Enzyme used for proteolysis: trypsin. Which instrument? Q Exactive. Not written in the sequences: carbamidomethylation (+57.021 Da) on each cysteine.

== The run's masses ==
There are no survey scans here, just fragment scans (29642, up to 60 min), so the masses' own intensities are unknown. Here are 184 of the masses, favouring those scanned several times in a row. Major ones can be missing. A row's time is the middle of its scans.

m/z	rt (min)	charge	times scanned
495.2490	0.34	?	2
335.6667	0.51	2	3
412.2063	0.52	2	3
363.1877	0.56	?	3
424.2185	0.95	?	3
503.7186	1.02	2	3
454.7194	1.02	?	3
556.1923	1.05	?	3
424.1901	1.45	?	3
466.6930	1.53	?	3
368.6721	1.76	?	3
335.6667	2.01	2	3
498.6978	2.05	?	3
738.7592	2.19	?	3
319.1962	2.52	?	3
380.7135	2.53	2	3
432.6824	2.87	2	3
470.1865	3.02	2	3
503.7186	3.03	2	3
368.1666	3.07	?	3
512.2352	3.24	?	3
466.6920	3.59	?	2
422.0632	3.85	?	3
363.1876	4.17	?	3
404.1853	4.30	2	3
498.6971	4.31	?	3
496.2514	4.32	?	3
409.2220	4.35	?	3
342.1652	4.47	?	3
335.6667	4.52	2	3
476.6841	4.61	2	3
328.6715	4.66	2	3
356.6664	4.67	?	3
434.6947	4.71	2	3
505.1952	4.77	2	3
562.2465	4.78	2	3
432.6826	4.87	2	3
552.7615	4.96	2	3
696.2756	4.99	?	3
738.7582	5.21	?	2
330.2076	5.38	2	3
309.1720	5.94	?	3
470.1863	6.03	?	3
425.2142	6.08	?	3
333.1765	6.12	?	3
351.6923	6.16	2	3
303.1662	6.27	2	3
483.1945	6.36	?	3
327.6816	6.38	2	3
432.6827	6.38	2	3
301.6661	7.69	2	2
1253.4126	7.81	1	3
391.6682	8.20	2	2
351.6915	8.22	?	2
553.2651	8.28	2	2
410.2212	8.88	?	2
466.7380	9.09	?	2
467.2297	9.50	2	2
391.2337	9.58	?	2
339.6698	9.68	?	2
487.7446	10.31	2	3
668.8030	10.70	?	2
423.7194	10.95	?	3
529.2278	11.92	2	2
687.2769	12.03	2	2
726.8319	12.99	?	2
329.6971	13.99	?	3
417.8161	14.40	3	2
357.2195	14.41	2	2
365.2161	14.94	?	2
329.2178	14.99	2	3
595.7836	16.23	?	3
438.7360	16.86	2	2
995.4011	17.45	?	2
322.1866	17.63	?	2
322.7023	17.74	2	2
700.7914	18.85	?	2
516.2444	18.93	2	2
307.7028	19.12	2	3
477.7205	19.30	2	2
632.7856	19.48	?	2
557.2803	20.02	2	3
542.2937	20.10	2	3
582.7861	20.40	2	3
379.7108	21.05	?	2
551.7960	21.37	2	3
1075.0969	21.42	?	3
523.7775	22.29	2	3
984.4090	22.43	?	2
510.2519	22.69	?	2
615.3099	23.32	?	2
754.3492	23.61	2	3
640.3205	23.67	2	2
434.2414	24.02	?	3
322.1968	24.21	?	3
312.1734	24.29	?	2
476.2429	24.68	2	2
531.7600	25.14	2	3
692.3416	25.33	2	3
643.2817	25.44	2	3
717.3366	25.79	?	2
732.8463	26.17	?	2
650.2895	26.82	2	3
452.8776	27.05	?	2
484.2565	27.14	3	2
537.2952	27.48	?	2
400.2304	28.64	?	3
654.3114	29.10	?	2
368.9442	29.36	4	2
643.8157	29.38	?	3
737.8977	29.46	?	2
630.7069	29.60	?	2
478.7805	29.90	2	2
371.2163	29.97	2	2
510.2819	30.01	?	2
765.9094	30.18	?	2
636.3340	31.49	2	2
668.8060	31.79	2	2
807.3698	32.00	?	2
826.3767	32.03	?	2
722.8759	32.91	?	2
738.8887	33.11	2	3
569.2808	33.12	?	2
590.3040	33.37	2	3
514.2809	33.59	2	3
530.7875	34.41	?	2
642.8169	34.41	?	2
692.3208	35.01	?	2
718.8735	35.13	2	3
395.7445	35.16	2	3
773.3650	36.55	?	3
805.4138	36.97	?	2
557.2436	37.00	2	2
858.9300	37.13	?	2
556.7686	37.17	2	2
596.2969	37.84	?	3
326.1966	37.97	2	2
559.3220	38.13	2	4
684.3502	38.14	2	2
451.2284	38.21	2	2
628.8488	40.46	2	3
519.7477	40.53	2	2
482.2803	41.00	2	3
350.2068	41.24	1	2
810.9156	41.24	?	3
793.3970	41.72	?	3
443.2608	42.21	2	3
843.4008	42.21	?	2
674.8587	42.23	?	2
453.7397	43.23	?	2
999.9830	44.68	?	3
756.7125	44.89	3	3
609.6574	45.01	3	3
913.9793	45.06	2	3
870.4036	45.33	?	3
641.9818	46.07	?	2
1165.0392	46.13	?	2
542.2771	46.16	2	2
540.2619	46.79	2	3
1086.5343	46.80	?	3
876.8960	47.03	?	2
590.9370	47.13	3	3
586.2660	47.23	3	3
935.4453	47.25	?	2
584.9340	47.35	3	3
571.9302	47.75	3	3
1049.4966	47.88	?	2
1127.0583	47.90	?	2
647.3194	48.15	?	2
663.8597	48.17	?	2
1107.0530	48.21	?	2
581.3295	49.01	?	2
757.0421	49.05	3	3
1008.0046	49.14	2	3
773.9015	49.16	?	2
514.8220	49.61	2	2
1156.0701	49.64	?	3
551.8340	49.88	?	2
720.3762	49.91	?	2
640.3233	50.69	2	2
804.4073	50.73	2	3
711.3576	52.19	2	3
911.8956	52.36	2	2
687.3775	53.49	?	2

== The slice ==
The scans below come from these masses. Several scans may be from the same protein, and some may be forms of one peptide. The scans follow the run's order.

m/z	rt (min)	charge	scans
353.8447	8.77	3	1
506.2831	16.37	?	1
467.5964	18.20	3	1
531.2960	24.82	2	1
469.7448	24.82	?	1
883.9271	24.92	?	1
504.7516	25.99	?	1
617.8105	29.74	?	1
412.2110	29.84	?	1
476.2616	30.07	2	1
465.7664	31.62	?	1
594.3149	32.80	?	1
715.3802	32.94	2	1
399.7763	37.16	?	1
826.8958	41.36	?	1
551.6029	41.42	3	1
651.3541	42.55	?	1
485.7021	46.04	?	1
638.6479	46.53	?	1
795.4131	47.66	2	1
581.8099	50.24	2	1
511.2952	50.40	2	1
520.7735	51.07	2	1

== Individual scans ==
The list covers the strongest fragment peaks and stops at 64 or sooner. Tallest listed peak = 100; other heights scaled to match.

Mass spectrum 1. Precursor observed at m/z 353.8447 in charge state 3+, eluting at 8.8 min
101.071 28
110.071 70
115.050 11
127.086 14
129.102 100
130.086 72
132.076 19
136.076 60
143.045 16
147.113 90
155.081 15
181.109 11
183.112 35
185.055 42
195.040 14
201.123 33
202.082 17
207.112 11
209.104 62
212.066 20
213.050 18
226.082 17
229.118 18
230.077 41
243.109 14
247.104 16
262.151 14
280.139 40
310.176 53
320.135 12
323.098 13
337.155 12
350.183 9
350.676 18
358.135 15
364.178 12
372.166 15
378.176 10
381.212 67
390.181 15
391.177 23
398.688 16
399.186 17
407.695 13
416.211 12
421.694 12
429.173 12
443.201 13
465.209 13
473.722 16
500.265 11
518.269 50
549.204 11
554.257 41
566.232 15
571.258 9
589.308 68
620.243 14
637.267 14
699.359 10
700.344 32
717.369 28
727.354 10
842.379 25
Peptide: LDNQAHAYK [99%]
Peak identities:
m/z 147.113: y1
m/z 310.176: y2
m/z 381.212: y3
m/z 518.269: y4
m/z 589.308: y5
m/z 717.369: y6
m/z 416.211: y7^2
m/z 473.722: y8^2
m/z 229.118: b2
m/z 129.102: y1-18
m/z 130.086: y1-17
m/z 700.344: y6-17
m/z 350.676: y6-17^2
m/z 407.695: y7-17^2
m/z 465.209: y8-17^2
m/z 201.123: a2
m/z 181.109: int. AH-28
m/z 202.082: int. DN-28
m/z 209.104: int. AH
m/z 230.077: int. DN
m/z 243.109: int. NQ
m/z 280.139: int. AHA
m/z 358.135: int. DNQ
m/z 372.166: int. HAY
m/z 429.173: int. DNQA
m/z 443.201: int. AHAY
m/z 101.071: imm. Q
m/z 110.071: imm. H
m/z 136.076: imm. Y

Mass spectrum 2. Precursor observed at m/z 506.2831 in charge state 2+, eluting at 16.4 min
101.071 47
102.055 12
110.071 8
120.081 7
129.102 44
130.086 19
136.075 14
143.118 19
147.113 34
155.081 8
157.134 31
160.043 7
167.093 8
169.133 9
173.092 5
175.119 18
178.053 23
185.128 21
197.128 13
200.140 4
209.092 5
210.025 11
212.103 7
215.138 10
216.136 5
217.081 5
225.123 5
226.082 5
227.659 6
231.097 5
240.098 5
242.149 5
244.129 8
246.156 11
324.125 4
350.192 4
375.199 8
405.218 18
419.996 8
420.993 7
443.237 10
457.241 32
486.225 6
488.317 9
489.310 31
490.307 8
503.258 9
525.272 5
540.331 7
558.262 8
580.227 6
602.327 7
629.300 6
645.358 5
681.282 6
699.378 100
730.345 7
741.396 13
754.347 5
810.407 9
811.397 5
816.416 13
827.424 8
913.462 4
Peptide: ALQPVQEAR [99%]
Peak identities:
m/z 175.119: y1
m/z 246.156: y2
m/z 375.199: y3
m/z 503.258: y4
m/z 602.327: y5
m/z 699.378: y6
m/z 350.192: y6^2
m/z 185.128: b2
m/z 810.407: y7-17
m/z 405.218: y7-18^2
m/z 157.134: a2
m/z 101.071: imm. Q
m/z 102.055: imm. E

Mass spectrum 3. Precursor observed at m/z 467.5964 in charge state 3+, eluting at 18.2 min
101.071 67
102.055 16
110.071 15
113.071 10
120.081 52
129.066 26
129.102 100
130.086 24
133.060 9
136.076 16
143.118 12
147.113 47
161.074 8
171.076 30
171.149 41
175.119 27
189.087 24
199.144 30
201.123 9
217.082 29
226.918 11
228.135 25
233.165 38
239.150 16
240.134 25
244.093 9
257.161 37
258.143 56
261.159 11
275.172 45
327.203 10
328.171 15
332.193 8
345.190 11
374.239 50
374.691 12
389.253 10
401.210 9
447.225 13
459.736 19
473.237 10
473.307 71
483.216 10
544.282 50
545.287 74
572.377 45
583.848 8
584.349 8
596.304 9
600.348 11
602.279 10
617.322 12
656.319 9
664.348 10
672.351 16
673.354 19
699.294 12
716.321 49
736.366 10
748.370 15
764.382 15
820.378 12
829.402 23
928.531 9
Peptide: TDQKENIVVVQK [99%]
Peak identities:
m/z 147.113: y1
m/z 275.172: y2
m/z 374.239: y3
m/z 473.307: y4
m/z 572.377: y5
m/z 217.082: b2
m/z 473.237: b4
m/z 602.279: b5
m/z 716.321: b6
m/z 829.402: b7
m/z 129.102: y1-18
m/z 130.086: y1-17
m/z 257.161: y2-18
m/z 258.143: y2-17
m/z 583.848: y10-18^2
m/z 699.294: b6-17
m/z 189.087: a2
m/z 327.203: int. NIV
m/z 101.071: imm. Q
m/z 102.055: imm. E
m/z 584.349: y10-18^2+i

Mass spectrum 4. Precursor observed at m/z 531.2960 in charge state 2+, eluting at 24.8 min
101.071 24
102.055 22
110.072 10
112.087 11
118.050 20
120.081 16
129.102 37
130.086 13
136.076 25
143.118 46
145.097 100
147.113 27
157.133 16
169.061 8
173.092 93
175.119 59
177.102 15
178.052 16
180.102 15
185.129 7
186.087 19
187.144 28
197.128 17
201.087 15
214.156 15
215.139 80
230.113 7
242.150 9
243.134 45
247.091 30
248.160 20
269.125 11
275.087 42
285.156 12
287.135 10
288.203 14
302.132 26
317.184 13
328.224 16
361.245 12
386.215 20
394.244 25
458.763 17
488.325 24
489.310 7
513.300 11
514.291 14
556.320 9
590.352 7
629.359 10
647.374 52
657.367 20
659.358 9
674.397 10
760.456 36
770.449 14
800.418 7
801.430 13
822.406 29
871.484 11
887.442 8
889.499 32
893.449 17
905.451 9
Peptide: TAELGTQLTK [99%]
Peak identities:
m/z 147.113: y1
m/z 248.160: y2
m/z 361.245: y3
m/z 590.352: y5
m/z 647.374: y6
m/z 760.456: y7
m/z 889.499: y8
m/z 173.092: b2
m/z 302.132: b3
m/z 129.102: y1-18
m/z 130.086: y1-17
m/z 629.359: y6-18
m/z 871.484: y8-18
m/z 145.097: a2
m/z 269.125: int. GTQ-18
m/z 287.135: int. GTQ
m/z 101.071: imm. Q
m/z 102.055: imm. E

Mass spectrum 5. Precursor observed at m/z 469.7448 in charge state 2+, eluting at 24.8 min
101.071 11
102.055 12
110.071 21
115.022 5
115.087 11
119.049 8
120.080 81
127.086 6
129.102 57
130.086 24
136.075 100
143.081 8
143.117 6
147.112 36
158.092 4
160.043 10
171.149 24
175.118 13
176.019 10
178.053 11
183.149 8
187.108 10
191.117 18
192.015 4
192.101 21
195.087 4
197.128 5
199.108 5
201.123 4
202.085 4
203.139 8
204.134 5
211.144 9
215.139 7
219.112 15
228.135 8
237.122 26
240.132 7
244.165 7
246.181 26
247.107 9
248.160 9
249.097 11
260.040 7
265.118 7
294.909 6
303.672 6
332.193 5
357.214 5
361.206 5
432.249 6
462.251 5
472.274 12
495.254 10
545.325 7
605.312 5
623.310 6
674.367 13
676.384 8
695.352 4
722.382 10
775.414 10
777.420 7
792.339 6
Peptide: YTELADVK [99%]
Peak identities:
m/z 147.112: y1
m/z 246.181: y2
m/z 361.206: y3
m/z 432.249: y4
m/z 545.325: y5
m/z 674.367: y6
m/z 775.414: y7
m/z 265.118: b2
m/z 129.102: y1-18
m/z 130.086: y1-17
m/z 247.107: b2-18
m/z 237.122: a2
m/z 102.055: imm. E
m/z 136.075: imm. Y

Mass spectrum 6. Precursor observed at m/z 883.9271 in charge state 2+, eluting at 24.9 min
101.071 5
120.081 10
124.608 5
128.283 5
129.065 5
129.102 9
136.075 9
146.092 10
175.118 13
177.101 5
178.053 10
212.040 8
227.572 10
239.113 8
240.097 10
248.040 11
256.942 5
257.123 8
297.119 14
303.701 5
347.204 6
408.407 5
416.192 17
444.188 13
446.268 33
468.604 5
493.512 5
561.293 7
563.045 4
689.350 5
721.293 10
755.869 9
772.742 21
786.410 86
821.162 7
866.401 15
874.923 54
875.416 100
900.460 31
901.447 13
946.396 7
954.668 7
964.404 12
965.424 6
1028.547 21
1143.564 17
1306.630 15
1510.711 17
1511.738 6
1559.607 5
Peptide: QQGFYDKNPGADVATR [99%]
Peak identities:
m/z 175.118: y1
m/z 347.204: y3
m/z 446.268: y4
m/z 561.293: y5
m/z 689.350: y7
m/z 786.410: y8
m/z 900.460: y9
m/z 1028.547: y10
m/z 1143.564: y11
m/z 1306.630: y12
m/z 1510.711: y14
m/z 755.869: y14^2
m/z 257.123: b2
m/z 239.113: b2-18
m/z 240.097: b2-17
m/z 297.119: b3-17
m/z 444.188: b4-17
m/z 721.293: b6-18
m/z 964.404: b8-17
m/z 101.071: a1
m/z 874.923: precursor-18^2
m/z 875.416: precursor-17^2
m/z 129.065: int. GA
m/z 120.081: imm. F
m/z 136.075: imm. Y

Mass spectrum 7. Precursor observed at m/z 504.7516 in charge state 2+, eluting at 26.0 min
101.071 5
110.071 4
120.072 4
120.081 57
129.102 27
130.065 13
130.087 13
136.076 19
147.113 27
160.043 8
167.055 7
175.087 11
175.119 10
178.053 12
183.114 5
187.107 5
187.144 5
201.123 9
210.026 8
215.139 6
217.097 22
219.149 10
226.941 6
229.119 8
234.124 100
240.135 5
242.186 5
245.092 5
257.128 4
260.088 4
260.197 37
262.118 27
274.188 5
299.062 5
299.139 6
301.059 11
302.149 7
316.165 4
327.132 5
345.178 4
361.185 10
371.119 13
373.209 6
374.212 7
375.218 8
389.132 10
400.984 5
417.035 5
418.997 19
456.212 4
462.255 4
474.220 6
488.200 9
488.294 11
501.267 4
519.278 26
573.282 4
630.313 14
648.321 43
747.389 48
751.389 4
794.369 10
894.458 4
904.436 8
Peptide: NFVEGSDIK [99%]
Peak identities:
m/z 147.113: y1
m/z 260.197: y2
m/z 462.255: y4
m/z 519.278: y5
m/z 648.321: y6
m/z 747.389: y7
m/z 894.458: y8
m/z 262.118: b2
m/z 361.185: b3
m/z 129.102: y1-18
m/z 130.087: y1-17
m/z 242.186: y2-18
m/z 501.267: y5-18
m/z 630.313: y6-18
m/z 245.092: b2-17
m/z 234.124: a2
m/z 201.123: int. VE-28
m/z 229.119: int. VE
m/z 260.088: int. GSD
m/z 389.132: int. EGSD
m/z 120.081: imm. F

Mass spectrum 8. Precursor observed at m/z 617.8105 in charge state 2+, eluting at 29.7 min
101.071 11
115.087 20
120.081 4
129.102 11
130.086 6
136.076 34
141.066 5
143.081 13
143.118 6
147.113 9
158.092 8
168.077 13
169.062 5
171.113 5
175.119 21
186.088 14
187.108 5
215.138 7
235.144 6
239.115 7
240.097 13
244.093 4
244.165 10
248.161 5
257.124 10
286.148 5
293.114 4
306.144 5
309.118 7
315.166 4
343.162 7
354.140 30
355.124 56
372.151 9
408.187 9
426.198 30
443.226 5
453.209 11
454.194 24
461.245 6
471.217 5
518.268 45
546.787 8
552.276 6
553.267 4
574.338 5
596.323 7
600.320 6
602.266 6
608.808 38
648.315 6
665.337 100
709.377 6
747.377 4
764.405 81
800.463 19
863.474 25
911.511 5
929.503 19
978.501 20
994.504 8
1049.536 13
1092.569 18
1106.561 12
Peptide: QGADVVFGSAQR [99%]
Peak identities:
m/z 175.119: y1
m/z 461.245: y4
m/z 518.268: y5
m/z 665.337: y6
m/z 764.405: y7
m/z 863.474: y8
m/z 978.501: y9
m/z 1049.536: y10
m/z 1106.561: y11
m/z 186.088: b2
m/z 257.124: b3
m/z 372.151: b4
m/z 471.217: b5
m/z 286.148: y2-17
m/z 648.315: y6-17
m/z 747.377: y7-17
m/z 168.077: b2-18
m/z 169.062: b2-17
m/z 239.115: b3-18
m/z 240.097: b3-17
m/z 354.140: b4-18
m/z 355.124: b4-17
m/z 453.209: b5-18
m/z 454.194: b5-17
m/z 552.276: b6-18
m/z 553.267: b6-17
m/z 101.071: a1
m/z 158.092: a2
m/z 443.226: a5
m/z 608.808: precursor-18^2
m/z 244.093: int. GAD
m/z 343.162: int. GADV
m/z 120.081: imm. F

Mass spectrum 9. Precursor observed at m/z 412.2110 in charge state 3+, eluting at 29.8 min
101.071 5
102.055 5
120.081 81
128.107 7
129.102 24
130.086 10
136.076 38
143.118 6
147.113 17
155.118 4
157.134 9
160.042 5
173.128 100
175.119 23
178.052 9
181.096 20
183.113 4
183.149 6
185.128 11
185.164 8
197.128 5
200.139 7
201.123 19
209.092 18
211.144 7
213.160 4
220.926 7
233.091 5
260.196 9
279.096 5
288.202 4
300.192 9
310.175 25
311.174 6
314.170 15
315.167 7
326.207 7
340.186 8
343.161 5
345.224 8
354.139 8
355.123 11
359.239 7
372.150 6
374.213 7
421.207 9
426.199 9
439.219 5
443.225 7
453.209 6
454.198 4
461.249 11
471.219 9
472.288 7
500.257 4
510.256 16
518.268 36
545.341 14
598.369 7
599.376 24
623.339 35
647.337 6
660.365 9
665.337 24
The same neutral mass as scan 8, at another charge and at about the same time. Recurring here: that scan's b4, b5, y1, y4, y5 and y6.
Peptide: QGADVVFGSAQR [99%]
Peak identities:
m/z 175.119: y1
m/z 374.213: y3
m/z 461.249: y4
m/z 518.268: y5
m/z 665.337: y6
m/z 372.150: b4
m/z 471.219: b5
m/z 500.257: y5-18
m/z 354.139: b4-18
m/z 355.123: b4-17
m/z 453.209: b5-18
m/z 101.071: a1
m/z 443.225: a5
m/z 314.170: int. DVV
m/z 343.161: int. GADV
m/z 120.081: imm. F

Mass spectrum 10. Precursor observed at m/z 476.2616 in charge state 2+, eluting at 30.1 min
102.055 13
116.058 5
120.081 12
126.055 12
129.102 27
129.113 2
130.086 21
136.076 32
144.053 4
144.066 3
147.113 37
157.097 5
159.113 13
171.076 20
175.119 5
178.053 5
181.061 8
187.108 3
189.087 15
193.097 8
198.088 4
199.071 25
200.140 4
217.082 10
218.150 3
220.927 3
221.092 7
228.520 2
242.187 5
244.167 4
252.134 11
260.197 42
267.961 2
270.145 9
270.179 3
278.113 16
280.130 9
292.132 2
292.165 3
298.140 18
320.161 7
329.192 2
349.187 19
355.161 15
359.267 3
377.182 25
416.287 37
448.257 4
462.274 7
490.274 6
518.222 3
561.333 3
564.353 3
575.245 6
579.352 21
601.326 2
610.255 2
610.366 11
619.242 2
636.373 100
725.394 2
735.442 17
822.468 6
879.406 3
Peptide: ESVGYGVIK [99%]
Peak identities:
m/z 147.113: y1
m/z 260.197: y2
m/z 359.267: y3
m/z 416.287: y4
m/z 579.352: y5
m/z 636.373: y6
m/z 735.442: y7
m/z 822.468: y8
m/z 217.082: b2
m/z 129.102: y1-18
m/z 130.086: y1-17
m/z 242.187: y2-18
m/z 199.071: b2-18
m/z 298.140: b3-18
m/z 355.161: b4-18
m/z 518.222: b5-18
m/z 575.245: b6-18
m/z 102.055: a1
m/z 189.087: a2
m/z 157.097: int. VG
m/z 159.113: int. SV-28
m/z 187.108: int. SV
m/z 193.097: int. GY-28
m/z 221.092: int. GY
m/z 278.113: int. GYG
m/z 320.161: int. VGY
m/z 377.182: int. VGYG
m/z 136.076: imm. Y

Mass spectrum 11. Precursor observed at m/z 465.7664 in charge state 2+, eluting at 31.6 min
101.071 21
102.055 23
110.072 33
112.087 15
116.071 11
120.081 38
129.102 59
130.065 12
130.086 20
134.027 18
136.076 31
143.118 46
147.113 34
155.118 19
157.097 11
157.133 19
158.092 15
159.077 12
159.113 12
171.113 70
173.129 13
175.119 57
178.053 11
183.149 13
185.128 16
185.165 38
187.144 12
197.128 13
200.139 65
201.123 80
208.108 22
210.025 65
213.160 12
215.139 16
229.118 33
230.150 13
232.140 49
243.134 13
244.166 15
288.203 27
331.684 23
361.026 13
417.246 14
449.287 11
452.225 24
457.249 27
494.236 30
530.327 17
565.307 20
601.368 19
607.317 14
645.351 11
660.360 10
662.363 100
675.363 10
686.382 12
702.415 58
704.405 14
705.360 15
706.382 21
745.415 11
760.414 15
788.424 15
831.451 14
Peptide: VETALELR [99%]
Peak identities:
m/z 175.119: y1
m/z 288.203: y2
m/z 417.246: y3
m/z 530.327: y4
m/z 601.368: y5
m/z 702.415: y6
m/z 831.451: y7
m/z 229.118: b2
m/z 158.092: y1-17
m/z 201.123: a2
m/z 457.249: precursor-17^2
m/z 102.055: imm. E
m/z 112.087: imm. R-17

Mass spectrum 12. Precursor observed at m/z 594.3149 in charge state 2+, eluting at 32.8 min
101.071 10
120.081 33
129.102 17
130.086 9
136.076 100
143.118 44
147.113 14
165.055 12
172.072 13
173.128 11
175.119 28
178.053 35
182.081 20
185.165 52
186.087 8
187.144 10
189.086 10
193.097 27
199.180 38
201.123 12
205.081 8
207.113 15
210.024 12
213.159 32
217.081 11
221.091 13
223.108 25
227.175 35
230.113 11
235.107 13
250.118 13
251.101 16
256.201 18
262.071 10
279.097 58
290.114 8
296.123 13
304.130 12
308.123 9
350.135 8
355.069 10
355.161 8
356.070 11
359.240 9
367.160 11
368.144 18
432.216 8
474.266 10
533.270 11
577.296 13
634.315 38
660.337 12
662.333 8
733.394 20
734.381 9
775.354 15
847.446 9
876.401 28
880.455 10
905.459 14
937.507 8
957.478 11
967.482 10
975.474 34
Peptide: VIVTDADDALR [99%]
Peak identities:
m/z 175.119: y1
m/z 359.240: y3
m/z 474.266: y4
m/z 775.354: y7
m/z 876.401: y8
m/z 975.474: y9
m/z 213.159: b2
m/z 185.165: a2

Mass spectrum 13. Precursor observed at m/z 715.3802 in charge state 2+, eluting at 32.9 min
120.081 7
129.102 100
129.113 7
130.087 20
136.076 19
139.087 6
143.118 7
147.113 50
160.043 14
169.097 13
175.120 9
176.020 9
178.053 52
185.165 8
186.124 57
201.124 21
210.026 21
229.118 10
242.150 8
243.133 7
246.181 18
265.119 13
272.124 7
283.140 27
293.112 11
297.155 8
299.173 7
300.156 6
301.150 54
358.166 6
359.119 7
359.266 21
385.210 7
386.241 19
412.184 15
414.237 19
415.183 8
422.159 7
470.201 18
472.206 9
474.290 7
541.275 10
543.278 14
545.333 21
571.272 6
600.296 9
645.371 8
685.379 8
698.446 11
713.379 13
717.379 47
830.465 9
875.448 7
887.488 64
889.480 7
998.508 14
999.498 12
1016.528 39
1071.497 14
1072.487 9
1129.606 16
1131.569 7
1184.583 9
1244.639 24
Peptide: GKDIEGIGDADLVK [99%]
Peak identities:
m/z 147.113: y1
m/z 246.181: y2
m/z 359.266: y3
m/z 474.290: y4
m/z 545.333: y5
m/z 717.379: y7
m/z 830.465: y8
m/z 887.488: y9
m/z 1016.528: y10
m/z 1129.606: y11
m/z 1244.639: y12
m/z 186.124: b2
m/z 301.150: b3
m/z 414.237: b4
m/z 543.278: b5
m/z 600.296: b6
m/z 713.379: b7
m/z 1071.497: b11
m/z 1184.583: b12
m/z 129.102: y1-18
m/z 130.087: y1-17
m/z 998.508: y10-18
m/z 999.498: y10-17
m/z 169.097: b2-17
m/z 283.140: b3-18
m/z 386.241: a4
m/z 201.124: int. DI-28
m/z 229.118: int. DI
m/z 243.133: int. IE
m/z 300.156: int. IEG
m/z 359.119: int. GDAD
m/z 415.183: int. DIEG

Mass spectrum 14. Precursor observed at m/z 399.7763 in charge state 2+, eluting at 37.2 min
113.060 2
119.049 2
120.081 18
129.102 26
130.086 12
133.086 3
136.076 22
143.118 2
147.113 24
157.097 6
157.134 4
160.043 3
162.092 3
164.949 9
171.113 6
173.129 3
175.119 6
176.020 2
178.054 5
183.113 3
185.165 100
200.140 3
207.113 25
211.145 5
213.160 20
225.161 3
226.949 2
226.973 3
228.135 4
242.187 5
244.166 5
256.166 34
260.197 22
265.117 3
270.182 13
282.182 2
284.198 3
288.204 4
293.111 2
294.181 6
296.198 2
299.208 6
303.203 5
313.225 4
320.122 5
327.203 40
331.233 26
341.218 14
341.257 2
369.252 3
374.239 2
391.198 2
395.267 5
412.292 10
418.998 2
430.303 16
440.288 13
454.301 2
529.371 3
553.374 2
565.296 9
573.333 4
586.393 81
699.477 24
Peptide: VLGVVALK [99%]
Peak identities:
m/z 147.113: y1
m/z 260.197: y2
m/z 331.233: y3
m/z 430.303: y4
m/z 529.371: y5
m/z 586.393: y6
m/z 699.477: y7
m/z 213.160: b2
m/z 270.182: b3
m/z 369.252: b4
m/z 129.102: y1-18
m/z 130.086: y1-17
m/z 313.225: y3-18
m/z 412.292: y4-18
m/z 185.165: a2
m/z 242.187: a3
m/z 341.257: a4
m/z 143.118: int. LG-28
m/z 157.097: int. GV
m/z 171.113: int. LG
m/z 256.166: int. GVV
m/z 284.198: int. VAL
m/z 327.203: int. GVVA

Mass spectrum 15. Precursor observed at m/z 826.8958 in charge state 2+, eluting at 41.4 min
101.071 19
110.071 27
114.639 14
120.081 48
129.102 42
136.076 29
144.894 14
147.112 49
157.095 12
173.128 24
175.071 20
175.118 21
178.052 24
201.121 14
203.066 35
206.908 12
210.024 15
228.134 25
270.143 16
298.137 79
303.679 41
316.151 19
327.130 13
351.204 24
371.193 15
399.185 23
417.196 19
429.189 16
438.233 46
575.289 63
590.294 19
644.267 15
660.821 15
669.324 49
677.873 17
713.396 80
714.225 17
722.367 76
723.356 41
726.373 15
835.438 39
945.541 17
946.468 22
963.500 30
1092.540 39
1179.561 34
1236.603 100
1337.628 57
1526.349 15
Peptide: DSLTGSEQIFHSGFK [99%]
Peak identities:
m/z 147.112: y1
m/z 351.204: y3
m/z 438.233: y4
m/z 575.289: y5
m/z 722.367: y6
m/z 835.438: y7
m/z 963.500: y8
m/z 1092.540: y9
m/z 1179.561: y10
m/z 590.294: y10^2
m/z 1236.603: y11
m/z 1337.628: y12
m/z 669.324: y12^2
m/z 203.066: b2
m/z 316.151: b3
m/z 417.196: b4
m/z 129.102: y1-18
m/z 946.468: y8-17
m/z 660.821: y12-17^2
m/z 298.137: b3-18
m/z 399.185: b4-18
m/z 175.071: a2
m/z 173.128: int. SL-28
m/z 201.121: int. SL
m/z 371.193: int. EQI
m/z 429.189: int. FHSG
m/z 101.071: imm. Q
m/z 110.071: imm. H
m/z 120.081: imm. F

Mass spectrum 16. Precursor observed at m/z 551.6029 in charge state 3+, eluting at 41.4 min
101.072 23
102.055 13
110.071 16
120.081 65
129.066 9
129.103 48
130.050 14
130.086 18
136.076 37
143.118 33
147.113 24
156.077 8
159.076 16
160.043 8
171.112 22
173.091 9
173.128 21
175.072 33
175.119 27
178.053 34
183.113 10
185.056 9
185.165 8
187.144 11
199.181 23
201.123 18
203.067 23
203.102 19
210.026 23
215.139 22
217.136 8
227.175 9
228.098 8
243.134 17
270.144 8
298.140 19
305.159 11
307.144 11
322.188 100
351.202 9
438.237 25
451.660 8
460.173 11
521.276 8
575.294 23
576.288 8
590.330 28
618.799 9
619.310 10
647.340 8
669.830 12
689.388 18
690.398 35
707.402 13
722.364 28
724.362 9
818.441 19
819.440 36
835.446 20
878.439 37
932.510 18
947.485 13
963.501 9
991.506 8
The same neutral mass as scan 15, in a different charge state and at about the same time. The peaks in common include scan 15's b2, y1, y3, y4, y5, y6, y7 and y8.
Peptide: DSLTGSEQIFHSGFK [99%]
Peak identities:
m/z 147.113: y1
m/z 351.202: y3
m/z 438.237: y4
m/z 575.294: y5
m/z 722.364: y6
m/z 835.446: y7
m/z 963.501: y8
m/z 618.799: y11^2
m/z 203.067: b2
m/z 129.103: y1-18
m/z 130.086: y1-17
m/z 185.056: b2-18
m/z 298.140: b3-18
m/z 175.072: a2
m/z 101.072: imm. Q
m/z 102.055: imm. E
m/z 110.071: imm. H
m/z 120.081: imm. F

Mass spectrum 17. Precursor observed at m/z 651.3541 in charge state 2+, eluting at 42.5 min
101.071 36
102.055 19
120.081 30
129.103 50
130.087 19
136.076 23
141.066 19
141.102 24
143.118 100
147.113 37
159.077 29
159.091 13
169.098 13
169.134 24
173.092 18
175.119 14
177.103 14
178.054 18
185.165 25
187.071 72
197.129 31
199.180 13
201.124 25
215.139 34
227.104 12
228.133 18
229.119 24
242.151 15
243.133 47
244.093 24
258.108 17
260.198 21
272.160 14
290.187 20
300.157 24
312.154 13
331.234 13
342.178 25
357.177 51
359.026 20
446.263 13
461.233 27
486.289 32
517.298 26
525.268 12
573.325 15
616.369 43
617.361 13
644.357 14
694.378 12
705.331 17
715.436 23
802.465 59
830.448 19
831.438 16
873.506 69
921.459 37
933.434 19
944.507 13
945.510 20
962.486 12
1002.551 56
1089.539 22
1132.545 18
Peptide: GEIEASVVADAIK [99%]
Peak identities:
m/z 147.113: y1
m/z 260.198: y2
m/z 331.234: y3
m/z 446.263: y4
m/z 517.298: y5
m/z 616.369: y6
m/z 715.436: y7
m/z 802.465: y8
m/z 873.506: y9
m/z 1002.551: y10
m/z 187.071: b2
m/z 300.157: b3
m/z 129.103: y1-18
m/z 130.087: y1-17
m/z 159.077: a2
m/z 272.160: a3
m/z 258.108: int. ADA
m/z 357.177: int. VADA
m/z 102.055: imm. E

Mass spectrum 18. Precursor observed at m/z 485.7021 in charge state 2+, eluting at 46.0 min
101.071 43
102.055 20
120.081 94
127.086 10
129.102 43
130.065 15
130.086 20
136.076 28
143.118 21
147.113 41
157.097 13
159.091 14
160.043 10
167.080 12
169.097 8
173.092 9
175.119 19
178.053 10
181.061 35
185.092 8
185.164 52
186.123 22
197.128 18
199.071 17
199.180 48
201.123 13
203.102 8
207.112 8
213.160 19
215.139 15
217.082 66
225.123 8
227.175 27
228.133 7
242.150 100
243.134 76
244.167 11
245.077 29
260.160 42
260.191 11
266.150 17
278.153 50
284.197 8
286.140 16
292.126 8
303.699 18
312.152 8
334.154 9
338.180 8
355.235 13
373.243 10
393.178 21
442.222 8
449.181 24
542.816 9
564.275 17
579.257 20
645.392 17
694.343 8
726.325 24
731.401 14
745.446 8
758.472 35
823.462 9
Peptide: DEFWDMK [95%]
Peak identities:
m/z 147.113: y1
m/z 278.153: y2
m/z 393.178: y3
m/z 579.257: y4
m/z 726.325: y5
m/z 245.077: b2
m/z 129.102: y1-18
m/z 130.086: y1-17
m/z 217.082: a2
m/z 449.181: int. FWD
m/z 102.055: imm. E
m/z 120.081: imm. F
m/z 159.091: imm. W

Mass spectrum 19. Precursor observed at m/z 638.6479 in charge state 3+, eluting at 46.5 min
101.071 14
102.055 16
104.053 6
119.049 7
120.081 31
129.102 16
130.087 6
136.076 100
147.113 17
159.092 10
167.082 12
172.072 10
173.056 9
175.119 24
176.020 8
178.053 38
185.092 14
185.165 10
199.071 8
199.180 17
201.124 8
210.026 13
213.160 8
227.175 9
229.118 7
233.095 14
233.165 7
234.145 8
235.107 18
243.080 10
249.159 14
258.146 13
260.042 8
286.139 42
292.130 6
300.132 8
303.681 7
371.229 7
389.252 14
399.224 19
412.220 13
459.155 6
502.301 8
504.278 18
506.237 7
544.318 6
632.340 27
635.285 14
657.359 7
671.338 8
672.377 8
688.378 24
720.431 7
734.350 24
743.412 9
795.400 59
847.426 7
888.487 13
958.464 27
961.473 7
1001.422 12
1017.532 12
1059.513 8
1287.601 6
Peptide: GDILIDGGNTYYQDTIR [99%]
Peak identities:
m/z 175.119: y1
m/z 389.252: y3
m/z 504.278: y4
m/z 632.340: y5
m/z 795.400: y6
m/z 958.464: y7
m/z 1059.513: y8
m/z 1287.601: y11
m/z 173.056: b2
m/z 286.139: b3
m/z 399.224: b4
m/z 258.146: a3
m/z 371.229: a4
m/z 172.072: int. GN
m/z 199.180: int. IL-28
m/z 201.124: int. DI-28
m/z 227.175: int. IL
m/z 229.118: int. DI
m/z 292.130: int. YQ
m/z 101.071: imm. Q
m/z 136.076: imm. Y

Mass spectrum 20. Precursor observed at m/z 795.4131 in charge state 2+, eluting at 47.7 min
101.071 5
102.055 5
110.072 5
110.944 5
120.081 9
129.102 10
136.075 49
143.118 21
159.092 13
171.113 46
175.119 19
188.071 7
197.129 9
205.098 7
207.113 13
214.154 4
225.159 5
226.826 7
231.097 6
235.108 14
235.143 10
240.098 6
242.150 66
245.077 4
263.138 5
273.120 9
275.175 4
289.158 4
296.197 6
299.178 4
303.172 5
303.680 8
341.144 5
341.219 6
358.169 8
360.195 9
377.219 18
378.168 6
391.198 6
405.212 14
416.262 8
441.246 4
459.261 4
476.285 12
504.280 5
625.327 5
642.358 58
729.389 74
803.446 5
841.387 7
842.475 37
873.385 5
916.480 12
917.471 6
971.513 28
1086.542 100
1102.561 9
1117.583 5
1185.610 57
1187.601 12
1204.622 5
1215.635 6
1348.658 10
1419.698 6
Peptide: GLAYVDELSPEQIR [99%]
Peak identities:
m/z 175.119: y1
m/z 416.262: y3
m/z 642.358: y5
m/z 729.389: y6
m/z 842.475: y7
m/z 971.513: y8
m/z 1086.542: y9
m/z 1185.610: y10
m/z 1348.658: y11
m/z 1419.698: y12
m/z 171.113: b2
m/z 242.150: b3
m/z 405.212: b4
m/z 504.280: b5
m/z 625.327: y5-17
m/z 143.118: a2
m/z 214.154: a3
m/z 377.219: a4
m/z 476.285: a5
m/z 207.113: int. AY-28
m/z 235.108: int. AY
m/z 235.143: int. YV-28
m/z 245.077: int. DE
m/z 263.138: int. YV
m/z 378.168: int. YVD
m/z 101.071: imm. Q
m/z 102.055: imm. E
m/z 136.075: imm. Y

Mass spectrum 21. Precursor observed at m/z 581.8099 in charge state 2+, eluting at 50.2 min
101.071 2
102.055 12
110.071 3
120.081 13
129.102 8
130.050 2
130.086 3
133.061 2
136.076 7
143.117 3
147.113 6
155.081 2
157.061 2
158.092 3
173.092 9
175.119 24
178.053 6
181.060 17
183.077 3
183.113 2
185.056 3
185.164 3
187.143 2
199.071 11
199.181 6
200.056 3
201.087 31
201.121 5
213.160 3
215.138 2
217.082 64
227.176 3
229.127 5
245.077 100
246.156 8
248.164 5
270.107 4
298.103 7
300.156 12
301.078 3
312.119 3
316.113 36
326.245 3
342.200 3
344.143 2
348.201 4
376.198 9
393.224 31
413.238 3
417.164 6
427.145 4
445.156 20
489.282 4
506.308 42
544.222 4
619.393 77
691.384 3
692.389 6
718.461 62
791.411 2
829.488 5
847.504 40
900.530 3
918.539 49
Peptide: DEAEVLIFAR [99%]
Peak identities:
m/z 175.119: y1
m/z 246.156: y2
m/z 393.224: y3
m/z 506.308: y4
m/z 619.393: y5
m/z 718.461: y6
m/z 847.504: y7
m/z 918.539: y8
m/z 245.077: b2
m/z 316.113: b3
m/z 445.156: b4
m/z 544.222: b5
m/z 158.092: y1-17
m/z 229.127: y2-17
m/z 376.198: y3-17
m/z 489.282: y4-17
m/z 829.488: y7-18
m/z 900.530: y8-18
m/z 298.103: b3-18
m/z 427.145: b4-18
m/z 217.082: a2
m/z 417.164: a4
m/z 173.092: int. EA-28
m/z 183.077: int. EA-18
m/z 185.164: int. VL-28
m/z 199.181: int. LI-28
m/z 201.087: int. EA
m/z 213.160: int. VL
m/z 227.176: int. LI
m/z 300.156: int. AEV
m/z 326.245: int. VLI
m/z 342.200: int. EVL
m/z 413.238: int. AEVL
m/z 102.055: imm. E
m/z 120.081: imm. F

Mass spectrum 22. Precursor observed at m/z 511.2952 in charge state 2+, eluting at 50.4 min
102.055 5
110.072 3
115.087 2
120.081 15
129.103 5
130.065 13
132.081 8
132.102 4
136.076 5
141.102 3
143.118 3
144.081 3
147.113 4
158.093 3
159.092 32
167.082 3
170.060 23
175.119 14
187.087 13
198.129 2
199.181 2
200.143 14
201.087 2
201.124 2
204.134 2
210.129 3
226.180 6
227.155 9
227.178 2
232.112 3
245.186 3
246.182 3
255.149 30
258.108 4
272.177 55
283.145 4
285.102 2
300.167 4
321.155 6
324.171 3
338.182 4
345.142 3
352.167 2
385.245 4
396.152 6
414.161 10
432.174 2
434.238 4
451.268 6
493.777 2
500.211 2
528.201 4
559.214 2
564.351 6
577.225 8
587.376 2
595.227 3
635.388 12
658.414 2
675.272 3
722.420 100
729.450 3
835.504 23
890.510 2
Peptide: WISALLYR [99%]
Peak identities:
m/z 175.119: y1
m/z 338.182: y2
m/z 451.268: y3
m/z 564.351: y4
m/z 635.388: y5
m/z 722.420: y6
m/z 835.504: y7
m/z 300.167: b2
m/z 158.093: y1-17
m/z 321.155: y2-17
m/z 434.238: y3-17
m/z 272.177: a2
m/z 199.181: int. LL-28
m/z 201.124: int. IS
m/z 227.178: int. LL
m/z 385.245: int. ISAL
m/z 136.076: imm. Y
m/z 159.092: imm. W

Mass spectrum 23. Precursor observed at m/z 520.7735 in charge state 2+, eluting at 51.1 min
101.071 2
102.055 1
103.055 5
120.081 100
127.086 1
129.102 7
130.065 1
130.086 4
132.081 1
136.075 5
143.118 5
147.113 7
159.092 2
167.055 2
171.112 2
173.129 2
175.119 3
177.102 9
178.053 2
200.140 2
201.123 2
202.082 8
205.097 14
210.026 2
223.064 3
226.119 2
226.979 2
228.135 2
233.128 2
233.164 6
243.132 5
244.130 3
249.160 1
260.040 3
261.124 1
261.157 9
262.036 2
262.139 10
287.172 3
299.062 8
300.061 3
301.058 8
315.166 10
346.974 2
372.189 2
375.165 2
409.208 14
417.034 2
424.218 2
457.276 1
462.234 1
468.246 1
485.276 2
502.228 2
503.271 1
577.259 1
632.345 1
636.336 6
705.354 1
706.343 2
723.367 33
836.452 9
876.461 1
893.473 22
Peptide: FGISNLFDK [99%]
Peak identities:
m/z 147.113: y1
m/z 262.139: y2
m/z 409.208: y3
m/z 636.336: y5
m/z 723.367: y6
m/z 836.452: y7
m/z 893.473: y8
m/z 205.097: b2
m/z 632.345: b6
m/z 129.102: y1-18
m/z 130.086: y1-17
m/z 244.130: y2-18
m/z 705.354: y6-18
m/z 706.343: y6-17
m/z 502.228: b5-17
m/z 177.102: a2
m/z 143.118: int. GI-28
m/z 171.112: int. GI
m/z 173.129: int. IS-28
m/z 200.140: int. NL-28
m/z 201.123: int. IS
m/z 202.082: int. SN
m/z 228.135: int. NL
m/z 233.164: int. LF-28
m/z 261.157: int. LF
m/z 315.166: int. ISN
m/z 372.189: int. GISN
m/z 462.234: int. SNLF
m/z 120.081: imm. F

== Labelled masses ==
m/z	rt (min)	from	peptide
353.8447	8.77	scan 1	LDNQAHAYK
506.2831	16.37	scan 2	ALQPVQEAR
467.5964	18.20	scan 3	TDQKENIVVVQK
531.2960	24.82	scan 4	TAELGTQLTK
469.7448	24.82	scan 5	YTELADVK
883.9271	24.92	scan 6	QQGFYDKNPGADVATR
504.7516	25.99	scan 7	NFVEGSDIK
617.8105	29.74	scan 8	QGADVVFGSAQR
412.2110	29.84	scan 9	QGADVVFGSAQR
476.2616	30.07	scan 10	ESVGYGVIK
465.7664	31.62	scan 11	VETALELR
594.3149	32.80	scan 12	VIVTDADDALR
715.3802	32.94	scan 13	GKDIEGIGDADLVK
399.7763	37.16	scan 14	VLGVVALK
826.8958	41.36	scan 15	DSLTGSEQIFHSGFK
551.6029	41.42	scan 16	DSLTGSEQIFHSGFK
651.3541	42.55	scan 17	GEIEASVVADAIK
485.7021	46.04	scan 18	DEFWDMK
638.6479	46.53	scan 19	GDILIDGGNTYYQDTIR
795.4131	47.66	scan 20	GLAYVDELSPEQIR
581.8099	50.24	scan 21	DEAEVLIFAR
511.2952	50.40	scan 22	WISALLYR
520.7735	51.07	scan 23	FGISNLFDK